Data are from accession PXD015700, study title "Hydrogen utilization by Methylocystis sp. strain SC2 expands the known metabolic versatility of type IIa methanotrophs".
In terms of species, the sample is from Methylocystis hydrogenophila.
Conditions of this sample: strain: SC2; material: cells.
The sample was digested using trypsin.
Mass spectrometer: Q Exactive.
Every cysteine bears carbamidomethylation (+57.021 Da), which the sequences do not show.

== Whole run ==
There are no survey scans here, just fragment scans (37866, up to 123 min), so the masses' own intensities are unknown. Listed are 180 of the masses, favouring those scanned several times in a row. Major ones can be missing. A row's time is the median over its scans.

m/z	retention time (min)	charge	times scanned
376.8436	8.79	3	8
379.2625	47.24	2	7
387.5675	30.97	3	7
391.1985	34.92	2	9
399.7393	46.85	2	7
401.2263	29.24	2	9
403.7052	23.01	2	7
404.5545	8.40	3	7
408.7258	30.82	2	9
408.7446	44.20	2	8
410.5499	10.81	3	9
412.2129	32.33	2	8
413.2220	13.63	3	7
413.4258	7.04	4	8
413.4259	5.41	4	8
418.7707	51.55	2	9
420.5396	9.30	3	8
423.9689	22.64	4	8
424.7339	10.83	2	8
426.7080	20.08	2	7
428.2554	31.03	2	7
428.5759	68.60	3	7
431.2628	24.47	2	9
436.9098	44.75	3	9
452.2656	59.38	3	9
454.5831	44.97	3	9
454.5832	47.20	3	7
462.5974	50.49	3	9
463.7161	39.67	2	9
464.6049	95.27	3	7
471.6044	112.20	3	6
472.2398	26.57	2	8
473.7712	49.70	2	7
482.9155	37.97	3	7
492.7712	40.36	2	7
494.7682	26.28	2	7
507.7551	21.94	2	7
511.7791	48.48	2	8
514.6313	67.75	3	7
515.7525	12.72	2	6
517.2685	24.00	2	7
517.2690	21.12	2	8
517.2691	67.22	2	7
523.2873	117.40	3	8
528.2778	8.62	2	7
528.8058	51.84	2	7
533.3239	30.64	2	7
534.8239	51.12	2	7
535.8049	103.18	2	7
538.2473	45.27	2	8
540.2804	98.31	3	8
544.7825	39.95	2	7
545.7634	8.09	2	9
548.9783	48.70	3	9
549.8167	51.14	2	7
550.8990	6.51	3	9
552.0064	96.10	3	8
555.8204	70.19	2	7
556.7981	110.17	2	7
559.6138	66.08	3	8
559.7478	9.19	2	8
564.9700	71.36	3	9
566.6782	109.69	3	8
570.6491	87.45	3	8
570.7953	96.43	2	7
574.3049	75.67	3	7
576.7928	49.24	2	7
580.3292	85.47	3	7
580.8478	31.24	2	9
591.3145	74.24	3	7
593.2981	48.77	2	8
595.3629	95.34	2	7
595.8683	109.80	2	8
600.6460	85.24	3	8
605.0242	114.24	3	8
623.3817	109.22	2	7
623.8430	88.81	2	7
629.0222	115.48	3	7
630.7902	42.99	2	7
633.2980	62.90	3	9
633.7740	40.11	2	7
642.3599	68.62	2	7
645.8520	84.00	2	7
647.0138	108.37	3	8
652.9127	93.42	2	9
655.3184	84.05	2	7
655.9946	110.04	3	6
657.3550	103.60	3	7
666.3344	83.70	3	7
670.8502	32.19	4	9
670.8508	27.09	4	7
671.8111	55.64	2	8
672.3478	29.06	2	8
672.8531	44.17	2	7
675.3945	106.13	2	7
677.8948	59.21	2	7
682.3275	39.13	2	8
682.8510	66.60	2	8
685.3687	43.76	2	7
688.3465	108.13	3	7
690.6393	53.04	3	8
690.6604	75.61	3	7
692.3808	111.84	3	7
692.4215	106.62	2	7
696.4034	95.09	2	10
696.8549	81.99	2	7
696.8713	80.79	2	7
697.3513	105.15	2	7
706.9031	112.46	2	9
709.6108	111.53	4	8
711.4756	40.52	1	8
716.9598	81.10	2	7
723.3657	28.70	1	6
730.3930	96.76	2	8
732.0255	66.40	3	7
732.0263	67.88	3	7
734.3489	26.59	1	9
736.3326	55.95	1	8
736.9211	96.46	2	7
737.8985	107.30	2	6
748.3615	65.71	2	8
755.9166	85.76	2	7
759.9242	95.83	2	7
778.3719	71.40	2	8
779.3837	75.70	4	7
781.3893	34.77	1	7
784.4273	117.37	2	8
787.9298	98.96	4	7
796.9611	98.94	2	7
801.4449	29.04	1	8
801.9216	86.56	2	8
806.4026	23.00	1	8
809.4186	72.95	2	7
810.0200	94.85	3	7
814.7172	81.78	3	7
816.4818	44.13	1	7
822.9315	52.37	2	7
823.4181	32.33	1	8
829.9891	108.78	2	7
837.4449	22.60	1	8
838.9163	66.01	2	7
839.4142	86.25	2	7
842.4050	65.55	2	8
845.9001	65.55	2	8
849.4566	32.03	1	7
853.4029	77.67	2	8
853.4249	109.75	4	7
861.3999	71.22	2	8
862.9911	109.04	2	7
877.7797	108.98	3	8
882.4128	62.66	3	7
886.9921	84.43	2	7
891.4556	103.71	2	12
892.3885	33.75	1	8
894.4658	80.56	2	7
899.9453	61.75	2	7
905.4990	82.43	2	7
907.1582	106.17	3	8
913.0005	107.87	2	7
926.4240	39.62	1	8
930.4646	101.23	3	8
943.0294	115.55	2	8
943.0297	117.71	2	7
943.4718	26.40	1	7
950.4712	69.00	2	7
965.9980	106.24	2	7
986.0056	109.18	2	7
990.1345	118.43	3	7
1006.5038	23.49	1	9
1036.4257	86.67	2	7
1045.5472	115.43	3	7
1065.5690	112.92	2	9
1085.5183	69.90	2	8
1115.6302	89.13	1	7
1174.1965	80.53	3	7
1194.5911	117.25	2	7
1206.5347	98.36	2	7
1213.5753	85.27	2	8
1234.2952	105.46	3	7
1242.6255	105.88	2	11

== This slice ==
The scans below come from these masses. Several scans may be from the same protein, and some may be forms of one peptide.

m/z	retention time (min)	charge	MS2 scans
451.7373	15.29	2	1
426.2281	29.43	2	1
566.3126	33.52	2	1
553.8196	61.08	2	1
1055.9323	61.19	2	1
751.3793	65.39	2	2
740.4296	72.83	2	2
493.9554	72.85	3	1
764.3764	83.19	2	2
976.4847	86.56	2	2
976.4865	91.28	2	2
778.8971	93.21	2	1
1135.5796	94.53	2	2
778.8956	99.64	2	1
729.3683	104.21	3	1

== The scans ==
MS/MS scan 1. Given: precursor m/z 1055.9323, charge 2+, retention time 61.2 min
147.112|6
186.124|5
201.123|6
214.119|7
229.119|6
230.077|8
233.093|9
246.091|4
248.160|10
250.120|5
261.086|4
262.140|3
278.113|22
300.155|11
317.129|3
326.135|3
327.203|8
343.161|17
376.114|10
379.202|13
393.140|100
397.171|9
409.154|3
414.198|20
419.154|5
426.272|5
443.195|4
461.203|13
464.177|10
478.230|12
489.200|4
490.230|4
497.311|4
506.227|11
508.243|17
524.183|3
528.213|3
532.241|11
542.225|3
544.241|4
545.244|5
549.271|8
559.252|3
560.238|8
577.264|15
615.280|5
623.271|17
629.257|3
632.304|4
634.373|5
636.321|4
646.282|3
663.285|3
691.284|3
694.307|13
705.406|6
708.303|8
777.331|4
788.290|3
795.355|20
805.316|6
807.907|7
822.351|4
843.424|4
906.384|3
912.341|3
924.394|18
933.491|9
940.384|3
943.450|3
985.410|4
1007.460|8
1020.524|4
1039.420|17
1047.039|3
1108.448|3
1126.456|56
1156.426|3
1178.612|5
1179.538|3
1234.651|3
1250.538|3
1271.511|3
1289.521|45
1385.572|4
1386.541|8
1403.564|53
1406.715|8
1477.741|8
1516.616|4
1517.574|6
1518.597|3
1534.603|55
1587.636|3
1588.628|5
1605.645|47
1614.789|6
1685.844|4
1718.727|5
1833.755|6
Peptide candidates:
1. YNDLAMNYSDETADEMTK | 0.99
What each peak is:
mz,ion
147.11,y_1
201.12,DL-CO internal
229.12,DL internal
230.08,ND internal
246.09,MN internal
248.16,y_2
250.12,a_2
261.09,b_2-NH3
278.11,b_2
300.16,DLA internal
317.13,AMN internal
343.16,NDL internal
376.11,b_3-NH3
379.20,y_3
393.14,b_3
409.15,MNY internal
414.20,NDLA internal
478.23,a_4
489.20,b_4-NH3
490.23,y_4-H2O
506.23,b_4
508.24,y_4
549.27,a_5
559.25,b_5-H2O
560.24,b_5-NH3
577.26,b_5
623.27,y_5
694.31,y_6
708.30,b_6
795.36,y_7
805.32,b_7-NH3
822.35,b_7
906.38,y_8-H2O
924.39,y_8
985.41,b_8
1039.42,y_9
1108.45,y_10-H2O
1126.46,y_10
1271.51,y_11-H2O
1289.52,y_11
1386.54,y_12-NH3
1403.56,y_12
1517.57,y_13-NH3
1534.60,y_13
1587.64,y_14-H2O
1588.63,y_14-NH3
1605.65,y_14
1718.73,y_15
1833.76,y_16
Looks chimeric with: NVIVAHAGDTLSPSLTSSVDK, charge 2, m/z 1056.05; its peaks: b_2 214.12, y_2 262.14, b_3 327.20, b_4 426.27, b_5 497.31, y_6 636.32, b_7 705.41, y_9 933.49, y_10 1020.52, b_12 1178.61, y_12 1234.65, y_15 1477.74, y_16 1614.79, y_17 1685.84

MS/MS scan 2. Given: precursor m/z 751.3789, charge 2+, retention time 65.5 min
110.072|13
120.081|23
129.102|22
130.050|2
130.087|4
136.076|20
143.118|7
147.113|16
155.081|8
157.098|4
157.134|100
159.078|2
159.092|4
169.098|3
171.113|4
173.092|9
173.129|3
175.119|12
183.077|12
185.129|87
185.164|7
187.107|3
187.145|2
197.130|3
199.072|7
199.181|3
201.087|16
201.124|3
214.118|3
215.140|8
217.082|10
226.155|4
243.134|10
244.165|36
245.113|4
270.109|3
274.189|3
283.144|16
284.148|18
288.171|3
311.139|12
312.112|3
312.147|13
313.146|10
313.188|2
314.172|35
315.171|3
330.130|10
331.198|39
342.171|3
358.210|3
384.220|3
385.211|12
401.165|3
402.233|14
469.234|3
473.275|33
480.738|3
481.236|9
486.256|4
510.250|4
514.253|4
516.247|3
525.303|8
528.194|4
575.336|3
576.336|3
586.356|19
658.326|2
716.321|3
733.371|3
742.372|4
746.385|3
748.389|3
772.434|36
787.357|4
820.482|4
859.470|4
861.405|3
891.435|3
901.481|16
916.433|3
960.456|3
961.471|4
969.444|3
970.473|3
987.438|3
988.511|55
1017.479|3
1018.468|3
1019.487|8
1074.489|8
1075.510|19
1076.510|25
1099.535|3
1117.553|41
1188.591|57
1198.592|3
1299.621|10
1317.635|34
Peptide candidates:
1. ALEAESEWIAASPK | 0.99
What each peak is:
mz,ion
129.10,y_1-H2O
130.09,y_1-NH3
147.11,y_1
157.13,a_2
159.08,AS internal
159.09,imm W
173.09,EA-CO internal
183.08,EA-H2O internal
185.13,b_2
199.07,ES-H2O internal
201.09,EA internal
215.14,LE-CO internal
217.08,ES internal
226.16,y_2-H2O
243.13,LE internal
244.17,y_2
313.19,y_3-H2O
314.17,b_3
330.13,EAE internal
331.20,y_3
384.22,y_4-H2O
385.21,b_4
402.23,y_4
473.28,y_5
486.26,a_5
514.25,b_5
516.25,SEWI internal
586.36,y_6
742.37,prec-H2O^2
772.43,y_7
901.48,y_8
988.51,y_9
1099.54,y_10-H2O
1117.55,y_10
1188.59,y_11
1299.62,y_12-H2O
1317.64,y_12

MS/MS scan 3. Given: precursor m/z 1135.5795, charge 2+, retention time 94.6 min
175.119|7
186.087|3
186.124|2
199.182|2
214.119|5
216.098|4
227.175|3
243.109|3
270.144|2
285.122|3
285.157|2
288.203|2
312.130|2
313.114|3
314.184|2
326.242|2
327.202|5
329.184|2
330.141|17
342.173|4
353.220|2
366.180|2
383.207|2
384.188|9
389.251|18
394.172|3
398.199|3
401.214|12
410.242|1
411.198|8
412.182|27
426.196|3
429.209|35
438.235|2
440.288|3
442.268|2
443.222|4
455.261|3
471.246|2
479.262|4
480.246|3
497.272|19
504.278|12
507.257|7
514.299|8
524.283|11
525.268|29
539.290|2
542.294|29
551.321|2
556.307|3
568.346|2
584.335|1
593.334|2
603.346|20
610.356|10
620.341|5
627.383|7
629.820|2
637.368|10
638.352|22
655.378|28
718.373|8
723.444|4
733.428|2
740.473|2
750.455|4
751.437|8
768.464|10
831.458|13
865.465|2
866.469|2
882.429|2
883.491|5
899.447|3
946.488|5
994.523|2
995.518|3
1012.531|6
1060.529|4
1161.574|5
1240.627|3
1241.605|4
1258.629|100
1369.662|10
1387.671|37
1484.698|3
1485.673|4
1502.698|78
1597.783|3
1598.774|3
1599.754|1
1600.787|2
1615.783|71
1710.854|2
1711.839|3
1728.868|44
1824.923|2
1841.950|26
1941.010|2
Peptide candidates:
1. SGANVLLLDEPTNDLDVDTLR | 0.99
What each peak is:
mz,ion
175.12,y_1
186.09,AN internal
186.12,NV-CO internal
199.18,LL-CO internal
214.12,NV internal
216.10,b_3
227.18,LL internal
243.11,GAN internal
285.16,ANV internal
288.20,y_2
312.13,b_4-H2O
313.11,b_4-NH3
326.24,VLL internal
327.20,NVL internal
330.14,b_4
389.25,y_3
401.21,a_5
411.20,b_5-H2O
412.18,b_5-NH3
429.21,b_5
440.29,NVLL internal
471.25,LLDE internal
504.28,y_4
514.30,a_6
524.28,b_6-H2O
525.27,b_6-NH3
542.29,b_6
603.35,y_5
627.38,a_7
629.82,y_11^2
637.37,b_7-H2O
638.35,b_7-NH3
655.38,b_7
718.37,y_6
750.46,b_8-H2O
751.44,b_8-NH3
768.46,b_8
831.46,y_7
866.47,b_9-NH3
883.49,b_9
946.49,y_8
994.52,b_10-H2O
1012.53,b_10
1060.53,y_9
1161.57,y_10
1240.63,y_11-H2O
1241.61,y_11-NH3
1258.63,y_11
1369.66,y_12-H2O
1387.67,y_12
1484.70,y_13-H2O
1485.67,y_13-NH3
1502.70,y_13
1597.78,y_14-H2O
1598.77,y_14-H2O isotope
1615.78,y_14
1710.85,y_15-H2O
1711.84,y_15-NH3
1728.87,y_15
1824.92,y_16-NH3
1841.95,y_16
1941.01,y_17

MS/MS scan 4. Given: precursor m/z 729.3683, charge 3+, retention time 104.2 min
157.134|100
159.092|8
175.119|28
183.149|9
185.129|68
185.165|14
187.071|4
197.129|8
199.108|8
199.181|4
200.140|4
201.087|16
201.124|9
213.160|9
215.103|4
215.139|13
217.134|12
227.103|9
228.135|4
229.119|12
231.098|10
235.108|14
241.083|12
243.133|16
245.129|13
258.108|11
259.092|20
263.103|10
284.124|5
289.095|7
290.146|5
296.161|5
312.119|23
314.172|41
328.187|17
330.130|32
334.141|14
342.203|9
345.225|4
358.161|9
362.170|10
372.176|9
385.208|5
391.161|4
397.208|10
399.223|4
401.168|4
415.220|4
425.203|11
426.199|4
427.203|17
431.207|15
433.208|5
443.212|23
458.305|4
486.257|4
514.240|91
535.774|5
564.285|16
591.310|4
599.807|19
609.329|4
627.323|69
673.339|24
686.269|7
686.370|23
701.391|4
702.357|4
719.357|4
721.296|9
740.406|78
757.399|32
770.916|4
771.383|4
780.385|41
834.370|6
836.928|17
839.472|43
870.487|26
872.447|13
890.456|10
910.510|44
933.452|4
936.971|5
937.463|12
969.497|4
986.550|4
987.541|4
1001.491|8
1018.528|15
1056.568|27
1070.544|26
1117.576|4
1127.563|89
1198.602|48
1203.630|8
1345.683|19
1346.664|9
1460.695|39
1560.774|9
Peptide candidates:
1. ALEEALVDFAGCAVIISHDR | 0.99
What each peak is:
mz,ion
157.13,a_2
175.12,y_1
185.13,b_2
185.17,LV-CO internal
201.09,EA internal
201.12,IS internal
213.16,LV internal
215.10,VD internal
215.14,LE-CO internal
231.10,EE-CO internal
235.11,DF-CO internal
241.08,EE-H2O internal
243.13,LE internal
259.09,EE internal
263.10,DF internal
289.10,AGC internal
290.15,y_2
296.16,b_3-H2O
312.12,EEA-H2O internal
314.17,b_3
328.19,LVD internal
330.13,EEA internal
334.14,DFA internal
362.17,VDF internal
372.18,LEE internal
391.16,DFAG internal
399.22,ALVD internal
415.22,a_4
425.20,b_4-H2O
427.20,y_3
433.21,VDFA internal
443.21,b_4
514.24,y_4
535.77,y_9^2
564.29,y_10^2
599.81,y_11^2
609.33,b_6-H2O
673.34,y_12^2
740.41,y_6
771.38,y_14-H2O^2
780.39,y_14^2
836.93,y_15^2
839.47,y_7
872.45,y_16^2
910.51,y_8
936.97,y_17^2
1001.49,y_18^2
1070.54,y_9
1127.56,y_10
1198.60,y_11
1345.68,y_12
1460.70,y_13

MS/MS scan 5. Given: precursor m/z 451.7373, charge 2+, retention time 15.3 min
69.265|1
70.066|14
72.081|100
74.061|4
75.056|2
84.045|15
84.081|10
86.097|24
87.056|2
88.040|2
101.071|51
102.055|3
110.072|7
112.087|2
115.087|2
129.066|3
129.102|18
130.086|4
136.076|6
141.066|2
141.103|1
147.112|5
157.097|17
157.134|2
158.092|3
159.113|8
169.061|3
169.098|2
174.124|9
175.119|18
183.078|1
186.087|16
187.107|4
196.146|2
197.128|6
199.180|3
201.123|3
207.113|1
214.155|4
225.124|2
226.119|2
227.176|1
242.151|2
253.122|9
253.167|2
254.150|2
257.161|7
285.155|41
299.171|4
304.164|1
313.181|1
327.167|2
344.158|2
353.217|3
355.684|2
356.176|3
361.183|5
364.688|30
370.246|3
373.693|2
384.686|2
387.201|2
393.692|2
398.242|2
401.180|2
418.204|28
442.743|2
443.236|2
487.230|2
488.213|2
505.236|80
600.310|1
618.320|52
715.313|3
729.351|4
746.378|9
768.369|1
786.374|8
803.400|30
Peptide candidates:
1. VGQLSGGER | 0.99
What each peak is:
mz,ion
72.08,imm V
84.05,imm E-H2O
86.10,imm L/I
101.07,imm Q
102.06,imm E
112.09,imm R-NH3
129.10,a_2
157.10,b_2
158.09,y_1-NH3
175.12,y_1
186.09,GQ internal
201.12,LS internal
214.16,QL-CO internal
242.15,QL internal
253.12,y_5^2
257.16,a_3
285.16,b_3
299.17,GQL internal
304.16,y_2
344.16,y_3-NH3
361.18,y_3
364.69,y_7-H2O^2
370.25,a_4
373.69,y_7^2
393.69,y_8-NH3^2
398.24,b_4
401.18,y_4-NH3
418.20,y_4
487.23,y_5-H2O
488.21,y_5-NH3
505.24,y_5
600.31,y_6-H2O
618.32,y_6
729.35,y_7-NH3
746.38,y_7
786.37,y_8-NH3
803.40,y_8

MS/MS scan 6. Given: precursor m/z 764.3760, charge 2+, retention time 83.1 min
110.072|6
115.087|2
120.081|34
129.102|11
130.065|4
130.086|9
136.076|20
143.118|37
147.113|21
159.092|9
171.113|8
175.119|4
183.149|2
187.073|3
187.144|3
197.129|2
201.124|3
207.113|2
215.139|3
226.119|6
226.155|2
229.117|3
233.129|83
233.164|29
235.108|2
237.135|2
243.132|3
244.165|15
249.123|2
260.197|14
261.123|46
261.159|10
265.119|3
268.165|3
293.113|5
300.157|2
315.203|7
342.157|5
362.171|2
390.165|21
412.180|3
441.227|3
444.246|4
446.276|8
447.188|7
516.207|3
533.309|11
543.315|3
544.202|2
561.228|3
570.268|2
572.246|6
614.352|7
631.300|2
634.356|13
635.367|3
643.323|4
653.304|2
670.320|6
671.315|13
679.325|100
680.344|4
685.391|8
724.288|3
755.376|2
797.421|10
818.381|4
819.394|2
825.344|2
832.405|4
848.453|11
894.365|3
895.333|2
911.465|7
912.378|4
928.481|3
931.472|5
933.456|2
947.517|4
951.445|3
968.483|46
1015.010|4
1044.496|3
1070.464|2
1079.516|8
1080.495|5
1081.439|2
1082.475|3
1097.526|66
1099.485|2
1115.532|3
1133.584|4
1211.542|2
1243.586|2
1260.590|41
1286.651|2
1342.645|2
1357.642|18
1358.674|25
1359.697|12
Peptide candidates:
1. GIPYEGNYTSWLK | 0.99
What each peak is:
mz,ion
129.10,y_1-H2O
130.09,y_1-NH3
136.08,imm Y
143.12,a_2
147.11,y_1
159.09,imm W
171.11,b_2
187.07,EG internal
233.13,PY-CO internal
260.20,y_2
261.12,PY internal
265.12,YT internal
268.17,b_3
293.11,YE internal
390.17,PYE internal
446.28,y_3
447.19,PYEG internal
533.31,y_4
561.23,PYEGN internal
634.36,y_5
670.32,y_11-H2O^2
679.33,y_11^2
755.38,prec-H2O^2
797.42,y_6
911.47,y_7
968.48,y_8
1079.52,y_9-H2O
1080.50,y_9-NH3
1082.48,b_10
1097.53,y_9
1260.59,y_10
1357.64,y_11
Looks chimeric with: LFTEGFHVPQGEVYAAVEAPK, charge 3, m/z 763.72; its peaks: y_2 244.17, b_2 261.16, y_3 315.20, y_4 444.25, y_5 543.32, y_6 614.35, y_7 685.39, y_8 848.45, b_8 931.47, y_9 947.52, y_11 1133.58, b_12 1342.65

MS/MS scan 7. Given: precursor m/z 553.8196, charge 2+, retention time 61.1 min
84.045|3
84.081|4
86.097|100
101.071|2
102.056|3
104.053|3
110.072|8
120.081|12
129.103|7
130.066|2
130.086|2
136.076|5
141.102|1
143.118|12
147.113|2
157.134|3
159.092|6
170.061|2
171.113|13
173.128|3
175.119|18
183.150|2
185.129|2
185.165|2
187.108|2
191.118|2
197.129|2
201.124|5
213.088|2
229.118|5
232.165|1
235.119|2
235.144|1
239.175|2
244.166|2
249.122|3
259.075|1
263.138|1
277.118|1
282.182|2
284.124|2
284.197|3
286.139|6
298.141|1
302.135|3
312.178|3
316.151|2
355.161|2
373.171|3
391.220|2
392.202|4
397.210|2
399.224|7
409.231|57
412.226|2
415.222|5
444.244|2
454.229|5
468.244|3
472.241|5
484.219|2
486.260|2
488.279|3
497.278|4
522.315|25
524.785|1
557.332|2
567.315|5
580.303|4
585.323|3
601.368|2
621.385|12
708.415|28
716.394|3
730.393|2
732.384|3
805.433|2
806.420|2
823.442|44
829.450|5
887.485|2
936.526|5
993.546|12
Peptide candidates:
1. LGIDSVIPHR | 0.99
What each peak is:
mz,ion
86.10,imm L/I
110.07,imm H
143.12,a_2
171.11,b_2
175.12,y_1
187.11,SV internal
201.12,ID-CO internal
229.12,ID internal
235.12,PH internal
284.12,DSV-H2O internal
284.20,b_3
286.14,GID internal
298.14,IDS-H2O internal
302.14,DSV internal
312.18,y_2
316.15,IDS internal
373.17,GIDS internal
391.22,y_3-H2O
392.20,y_3-NH3
399.22,b_4
409.23,y_3
412.23,y_7^2
415.22,IDSV internal
468.24,b_5-H2O
486.26,b_5
497.28,y_9^2
522.32,y_4
557.33,a_6
567.32,b_6-H2O
585.32,b_6
621.39,y_5
708.42,y_6
805.43,y_7-H2O
806.42,y_7-NH3
823.44,y_7
936.53,y_8
993.55,y_9

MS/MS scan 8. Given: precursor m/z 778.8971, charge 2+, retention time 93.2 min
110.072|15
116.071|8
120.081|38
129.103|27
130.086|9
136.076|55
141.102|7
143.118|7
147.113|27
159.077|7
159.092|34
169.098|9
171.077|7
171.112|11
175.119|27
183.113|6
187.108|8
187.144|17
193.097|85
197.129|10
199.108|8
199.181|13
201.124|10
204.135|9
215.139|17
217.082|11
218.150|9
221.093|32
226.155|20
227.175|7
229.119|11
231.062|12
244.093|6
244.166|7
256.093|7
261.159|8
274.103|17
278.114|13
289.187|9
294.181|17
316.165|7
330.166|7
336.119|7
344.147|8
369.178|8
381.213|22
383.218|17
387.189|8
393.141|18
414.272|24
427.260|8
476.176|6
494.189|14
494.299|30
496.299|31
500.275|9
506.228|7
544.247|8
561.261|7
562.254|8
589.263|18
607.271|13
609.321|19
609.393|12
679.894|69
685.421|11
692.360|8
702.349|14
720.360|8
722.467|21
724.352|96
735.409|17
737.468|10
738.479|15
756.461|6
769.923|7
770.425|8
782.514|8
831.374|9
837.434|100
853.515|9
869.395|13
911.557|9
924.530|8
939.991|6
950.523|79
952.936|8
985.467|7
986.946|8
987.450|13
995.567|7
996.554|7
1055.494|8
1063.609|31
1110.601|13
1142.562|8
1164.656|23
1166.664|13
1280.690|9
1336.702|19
Peptide candidates:
1. GYGDTLLIDDLSFK | 0.99
What each peak is:
mz,ion
120.08,imm F
129.10,y_1-H2O
130.09,y_1-NH3
136.08,imm Y
147.11,y_1
183.11,LS-H2O internal
187.14,TL-CO internal
193.10,a_2
197.13,TL-H2O internal
199.18,LL-CO internal
201.12,LS internal
215.14,TL internal
217.08,DT internal
221.09,b_2
227.18,LL internal
229.12,ID internal
231.06,DD internal
256.09,GDT-H2O internal
274.10,GDT internal
278.11,b_3
294.18,y_2
330.17,DTL internal
336.12,YGD internal
344.15,IDD internal
381.21,y_3
387.19,GDTL internal
393.14,b_4
476.18,b_5-H2O
494.19,b_5
494.30,y_4
589.26,b_6-H2O
607.27,b_6
609.32,y_5
692.36,a_7
702.35,b_7-H2O
720.36,b_7
724.35,y_6
837.43,y_7
950.52,y_8
1063.61,y_9
1164.66,y_10
1336.70,y_12

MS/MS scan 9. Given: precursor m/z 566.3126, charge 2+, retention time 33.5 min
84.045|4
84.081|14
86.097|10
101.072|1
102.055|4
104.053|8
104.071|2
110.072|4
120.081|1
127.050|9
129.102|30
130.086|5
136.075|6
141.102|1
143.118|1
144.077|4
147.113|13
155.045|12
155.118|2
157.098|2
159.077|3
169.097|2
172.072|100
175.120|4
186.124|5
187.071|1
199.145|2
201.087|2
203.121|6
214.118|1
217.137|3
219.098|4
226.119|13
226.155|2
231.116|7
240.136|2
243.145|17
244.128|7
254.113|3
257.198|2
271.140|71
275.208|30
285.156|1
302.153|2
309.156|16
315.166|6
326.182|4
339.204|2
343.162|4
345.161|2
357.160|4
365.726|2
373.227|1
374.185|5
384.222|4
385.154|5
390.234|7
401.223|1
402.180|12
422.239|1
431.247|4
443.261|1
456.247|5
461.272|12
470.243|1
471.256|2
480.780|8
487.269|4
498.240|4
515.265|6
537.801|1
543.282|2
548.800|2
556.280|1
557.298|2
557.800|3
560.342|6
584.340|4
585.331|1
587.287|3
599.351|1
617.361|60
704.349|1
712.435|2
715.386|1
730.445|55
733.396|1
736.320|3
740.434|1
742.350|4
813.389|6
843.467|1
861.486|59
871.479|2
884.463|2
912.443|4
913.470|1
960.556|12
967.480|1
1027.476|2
Peptide candidates:
1. GNVMLGVADKK | 0.99
What each peak is:
mz,ion
84.08,imm K-NH3
86.10,imm L/I
104.05,imm M
129.10,y_1-H2O
130.09,y_1-NH3
144.08,a_2
147.11,y_1
155.05,b_2-NH3
157.10,GV internal
159.08,AD-CO internal
172.07,b_2
186.12,NV-CO internal
187.07,AD internal
203.12,VM-CO internal
214.12,NV internal
231.12,VM internal
243.15,a_3
244.13,DK internal
254.11,b_3-NH3
257.20,y_2-H2O
271.14,b_3
275.21,y_2
302.15,MLG internal
315.17,ADK internal
343.16,GVAD internal
345.16,NVM internal
365.73,y_7^2
374.19,a_4
385.15,b_4-NH3
390.23,y_3
401.22,VMLG internal
402.18,b_4
422.24,y_8-H2O^2
431.25,y_8^2
443.26,y_4-H2O
461.27,y_4
480.78,y_9^2
487.27,a_5
498.24,b_5-NH3
515.27,b_5
537.80,y_10^2
557.80,prec-NH3^2
560.34,y_5
599.35,y_6-H2O
617.36,y_6
712.44,y_7-H2O
730.45,y_7
861.49,y_8
960.56,y_9

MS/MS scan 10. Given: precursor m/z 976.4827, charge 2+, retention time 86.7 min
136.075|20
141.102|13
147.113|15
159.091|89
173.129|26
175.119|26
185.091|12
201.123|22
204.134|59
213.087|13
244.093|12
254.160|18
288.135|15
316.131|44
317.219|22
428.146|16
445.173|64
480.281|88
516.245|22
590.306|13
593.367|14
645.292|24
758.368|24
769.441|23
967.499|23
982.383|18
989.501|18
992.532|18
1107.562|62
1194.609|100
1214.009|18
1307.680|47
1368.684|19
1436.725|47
Peptide candidates:
1. SVWE(+14.02)EISDGNEVIYLGK | 0.55
What each peak is:
mz,ion
136.08,imm Y
147.11,y_1
159.09,imm W
173.13,IS-CO internal
201.12,IS internal
204.13,y_2
244.09,NE internal
317.22,y_3
480.28,y_4
516.25,b_4
593.37,y_5
645.29,b_5
758.37,b_6
967.50,prec-H2O^2
992.53,y_9
1107.56,y_10
1194.61,y_11
1307.68,y_12
1436.73,y_13

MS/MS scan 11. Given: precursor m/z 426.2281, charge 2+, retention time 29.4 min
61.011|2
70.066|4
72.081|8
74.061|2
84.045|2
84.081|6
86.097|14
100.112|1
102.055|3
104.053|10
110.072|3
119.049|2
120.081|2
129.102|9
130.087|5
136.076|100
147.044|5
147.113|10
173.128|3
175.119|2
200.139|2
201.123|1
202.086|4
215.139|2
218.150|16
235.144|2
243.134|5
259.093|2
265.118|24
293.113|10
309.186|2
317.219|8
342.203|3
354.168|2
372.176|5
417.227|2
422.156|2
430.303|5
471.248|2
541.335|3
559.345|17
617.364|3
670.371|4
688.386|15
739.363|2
Peptide candidates:
1. YEELVAK | 0.99
What each peak is:
mz,ion
72.08,imm V
84.05,imm E-H2O
84.08,imm K-NH3
86.10,imm L/I
102.06,imm E
129.10,y_1-H2O
130.09,y_1-NH3
136.08,imm Y
147.11,y_1
200.14,y_2-H2O
201.12,y_2-NH3
215.14,EL-CO internal
218.15,y_2
243.13,EL internal
259.09,EE internal
265.12,a_2
293.11,b_2
317.22,y_3
342.20,ELV internal
354.17,EEL-H2O internal
372.18,EEL internal
417.23,prec-H2O^2
422.16,b_3
430.30,y_4
471.25,EELV internal
541.34,y_5-H2O
559.35,y_5
670.37,y_6-H2O
688.39,y_6

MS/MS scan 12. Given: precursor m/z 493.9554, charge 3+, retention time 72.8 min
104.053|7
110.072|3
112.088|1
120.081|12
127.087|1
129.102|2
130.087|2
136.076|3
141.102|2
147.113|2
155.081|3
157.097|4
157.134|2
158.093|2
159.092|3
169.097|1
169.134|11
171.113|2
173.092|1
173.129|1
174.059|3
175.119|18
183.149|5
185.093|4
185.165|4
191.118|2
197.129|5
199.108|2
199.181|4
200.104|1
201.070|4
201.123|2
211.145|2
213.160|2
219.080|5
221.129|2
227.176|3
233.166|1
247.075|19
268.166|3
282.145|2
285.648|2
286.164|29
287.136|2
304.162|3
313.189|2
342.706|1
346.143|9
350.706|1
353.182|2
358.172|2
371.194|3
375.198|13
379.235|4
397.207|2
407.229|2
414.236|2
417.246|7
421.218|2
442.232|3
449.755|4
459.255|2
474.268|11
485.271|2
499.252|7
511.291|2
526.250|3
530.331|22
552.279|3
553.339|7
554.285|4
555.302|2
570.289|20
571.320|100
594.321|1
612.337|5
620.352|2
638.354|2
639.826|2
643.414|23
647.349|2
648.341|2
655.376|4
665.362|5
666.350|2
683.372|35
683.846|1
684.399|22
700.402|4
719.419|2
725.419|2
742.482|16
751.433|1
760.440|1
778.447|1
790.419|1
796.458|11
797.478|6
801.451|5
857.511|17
Peptide candidates:
1. APTTAQIIIPVAER | 0.99
What each peak is:
mz,ion
112.09,imm R-NH3
141.10,a_2
155.08,TA-H2O internal
158.09,y_1-NH3
169.10,b_2
169.13,PV-CO internal
171.11,VA internal
173.09,TA internal
175.12,y_1
183.15,IP-CO internal
197.13,PV internal
199.11,PT internal
199.18,II-CO internal
200.10,AQ internal
211.15,IP internal
227.18,II internal
268.17,PVA internal
286.16,y_5^2
287.14,y_2-NH3
304.16,y_2
313.19,AQI internal
342.71,y_6^2
353.18,b_4-H2O
358.17,y_3-NH3
371.19,b_4
375.20,y_3
397.21,PVAE internal
414.24,a_5
442.23,b_5
474.27,y_4
499.25,PTTAQ internal
552.28,b_6-H2O
570.29,b_6
571.32,y_5
612.34,PTTAQI internal
655.38,a_7
665.36,b_7-H2O
666.35,b_7-NH3
683.37,b_7
684.40,y_6
778.45,b_8-H2O
796.46,b_8
Looks chimeric with: MDVILLER, charge 2, m/z 494.78; its peaks: b_2 247.08, b_3 346.14, y_3 417.25, y_4 530.33, y_5 643.41, y_6 742.48, y_7 857.51

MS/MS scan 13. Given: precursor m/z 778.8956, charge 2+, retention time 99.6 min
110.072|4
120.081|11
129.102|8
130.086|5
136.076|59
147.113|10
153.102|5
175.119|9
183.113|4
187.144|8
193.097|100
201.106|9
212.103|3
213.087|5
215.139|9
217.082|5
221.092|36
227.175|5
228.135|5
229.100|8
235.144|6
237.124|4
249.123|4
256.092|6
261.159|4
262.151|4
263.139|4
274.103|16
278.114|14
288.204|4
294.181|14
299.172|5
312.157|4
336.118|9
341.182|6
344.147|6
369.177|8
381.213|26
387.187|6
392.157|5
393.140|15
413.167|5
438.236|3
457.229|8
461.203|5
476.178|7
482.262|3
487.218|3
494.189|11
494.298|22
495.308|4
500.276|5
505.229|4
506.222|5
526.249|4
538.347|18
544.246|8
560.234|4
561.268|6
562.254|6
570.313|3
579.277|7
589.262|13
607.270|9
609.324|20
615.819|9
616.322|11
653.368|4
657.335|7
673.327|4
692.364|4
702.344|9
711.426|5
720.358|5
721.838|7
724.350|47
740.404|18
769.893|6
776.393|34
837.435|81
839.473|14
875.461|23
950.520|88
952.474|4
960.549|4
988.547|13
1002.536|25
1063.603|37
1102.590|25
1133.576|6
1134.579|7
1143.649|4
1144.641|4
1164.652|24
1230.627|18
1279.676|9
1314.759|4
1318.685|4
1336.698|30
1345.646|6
The same precursor as scan 8, but 6 min later. The peaks in common include scan 8's y_4, y_5, y_6, y_7, y_8, y_9, y_10 and y_12.
Peptide candidates:
1. GYGDTLLIDDLSFK | 0.99
What each peak is:
mz,ion
120.08,imm F
129.10,y_1-H2O
130.09,y_1-NH3
136.08,imm Y
147.11,y_1
187.14,TL-CO internal
193.10,a_2
215.14,TL internal
217.08,DT internal
221.09,b_2
227.18,LL internal
256.09,GDT-H2O internal
274.10,GDT internal
278.11,b_3
294.18,y_2
336.12,YGD internal
344.15,IDD internal
381.21,y_3
387.19,GDTL internal
393.14,b_4
457.23,LIDD internal
476.18,b_5-H2O
494.19,b_5
494.30,y_4
579.28,a_6
589.26,b_6-H2O
607.27,b_6
609.32,y_5
692.36,a_7
702.34,b_7-H2O
720.36,b_7
724.35,y_6
769.89,prec-H2O^2
837.44,y_7
950.52,y_8
1063.60,y_9
1164.65,y_10
1279.68,y_11
1318.69,y_12-H2O
1336.70,y_12

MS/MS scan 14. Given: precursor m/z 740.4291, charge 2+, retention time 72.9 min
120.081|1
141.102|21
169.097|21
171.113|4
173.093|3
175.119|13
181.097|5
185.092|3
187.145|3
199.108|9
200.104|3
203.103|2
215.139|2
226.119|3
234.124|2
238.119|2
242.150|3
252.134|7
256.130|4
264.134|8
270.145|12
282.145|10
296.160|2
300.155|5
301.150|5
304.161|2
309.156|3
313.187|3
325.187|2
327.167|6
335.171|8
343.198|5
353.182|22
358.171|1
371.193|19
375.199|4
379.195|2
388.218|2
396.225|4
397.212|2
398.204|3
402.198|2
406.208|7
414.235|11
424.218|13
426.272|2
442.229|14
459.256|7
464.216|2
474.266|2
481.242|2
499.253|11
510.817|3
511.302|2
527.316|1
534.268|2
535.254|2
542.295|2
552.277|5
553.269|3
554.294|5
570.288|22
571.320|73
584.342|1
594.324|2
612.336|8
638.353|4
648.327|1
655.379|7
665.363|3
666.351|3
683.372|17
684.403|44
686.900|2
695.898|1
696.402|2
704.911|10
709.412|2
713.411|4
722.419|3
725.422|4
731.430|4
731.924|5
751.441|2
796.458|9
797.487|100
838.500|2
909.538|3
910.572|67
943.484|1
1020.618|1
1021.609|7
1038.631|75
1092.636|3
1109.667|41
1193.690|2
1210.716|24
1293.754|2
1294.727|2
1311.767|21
Same neutral mass as scan 12, at another charge and at about the same time. The peaks in common include that scan's b_7, b_8, y_1, y_2, y_3, y_4, y_5 and y_6.
Peptide candidates:
1. APTTAQIIIPVAER | 0.99
What each peak is:
mz,ion
141.10,a_2
169.10,b_2
171.11,VA internal
173.09,TA internal
175.12,y_1
181.10,PT-H2O internal
185.09,TT-H2O internal
199.11,PT internal
200.10,AQ internal
203.10,TT internal
242.15,a_3
252.13,b_3-H2O
270.15,b_3
282.15,PTT-H2O internal
300.16,PTT internal
301.15,TAQ internal
304.16,y_2
313.19,AQI internal
343.20,a_4
353.18,b_4-H2O
358.17,y_3-NH3
371.19,b_4
375.20,y_3
397.21,PVAE internal
402.20,TTAQ internal
414.24,a_5
424.22,b_5-H2O
426.27,AQII internal
442.23,b_5
474.27,y_4
499.25,PTTAQ internal
510.82,y_9-H2O^2
511.30,y_9-NH3^2
542.30,a_6
552.28,b_6-H2O
554.29,y_5-NH3
570.29,b_6
571.32,y_5
612.34,PTTAQI internal
655.38,a_7
665.36,b_7-H2O
666.35,b_7-NH3
683.37,b_7
684.40,y_6
696.40,y_13-NH3^2
704.91,y_13^2
731.43,prec-H2O^2
731.92,prec-NH3^2
796.46,b_8
797.49,y_7
909.54,b_9
910.57,y_8
1020.62,y_9-H2O
1021.61,y_9-NH3
1038.63,y_9
1092.64,y_10-NH3
1109.67,y_10
1193.69,y_11-NH3
1210.72,y_11
1293.75,y_12-H2O
1294.73,y_12-NH3
1311.77,y_12

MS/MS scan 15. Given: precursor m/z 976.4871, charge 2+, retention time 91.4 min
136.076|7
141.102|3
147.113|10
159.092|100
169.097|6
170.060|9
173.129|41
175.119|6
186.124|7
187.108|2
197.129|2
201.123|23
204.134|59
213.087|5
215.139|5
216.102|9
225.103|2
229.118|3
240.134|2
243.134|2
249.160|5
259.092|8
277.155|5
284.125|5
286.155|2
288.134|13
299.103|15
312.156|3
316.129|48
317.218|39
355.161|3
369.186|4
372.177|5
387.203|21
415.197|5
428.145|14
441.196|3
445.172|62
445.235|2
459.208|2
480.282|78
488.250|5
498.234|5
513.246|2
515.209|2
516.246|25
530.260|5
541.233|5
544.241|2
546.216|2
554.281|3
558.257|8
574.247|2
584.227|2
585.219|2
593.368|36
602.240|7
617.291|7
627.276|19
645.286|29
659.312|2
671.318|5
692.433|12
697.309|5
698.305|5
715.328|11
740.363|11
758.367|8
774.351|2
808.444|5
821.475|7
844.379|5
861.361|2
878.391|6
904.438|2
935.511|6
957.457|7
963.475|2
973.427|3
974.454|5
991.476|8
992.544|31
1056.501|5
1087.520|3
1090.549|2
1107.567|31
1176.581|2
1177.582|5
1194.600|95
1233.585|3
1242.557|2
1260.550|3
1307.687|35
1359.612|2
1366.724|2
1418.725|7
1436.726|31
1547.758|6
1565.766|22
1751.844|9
Peptide candidates: unassigned

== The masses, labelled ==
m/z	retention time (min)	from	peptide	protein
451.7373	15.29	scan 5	VGQLSGGER	ettA
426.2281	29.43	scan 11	YEELVAK	ettA
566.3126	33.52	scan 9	GNVMLGVADKK	ettA
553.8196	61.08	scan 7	LGIDSVIPHR	ettA
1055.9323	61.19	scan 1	YNDLAMNYSDETADEMTK	ettA
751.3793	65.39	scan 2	ALEAESEWIAASPK	ettA
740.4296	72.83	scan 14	APTTAQIIIPVAER	a variant or close relative of ettA
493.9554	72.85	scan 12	APTTAQIIIPVAER	a variant or close relative of ettA
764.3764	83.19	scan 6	GIPYEGNYTSWLK	ettA
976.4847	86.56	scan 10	SVWE(+14.02)EISDGNEVIYLGK (uncertain)	ettA, if the peptide is right
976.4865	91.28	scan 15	unknown	-
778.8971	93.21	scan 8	GYGDTLLIDDLSFK	ettA
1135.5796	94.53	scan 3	SGANVLLLDEPTNDLDVDTLR	ettA
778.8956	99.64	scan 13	GYGDTLLIDDLSFK	ettA
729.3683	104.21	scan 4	ALEEALVDFAGCAVIISHDR	ettA

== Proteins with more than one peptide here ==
- Scans 1, 2, 3, 4, 5, 6, 7, 8, 9, 11, 12, 13 and 14: 11 peptides of Energy-dependent translational throttle protein EttA (ettA, A0A3G8M7Q9, Methylocystis rosea) or of its close relatives. Scan 10 may belong here too.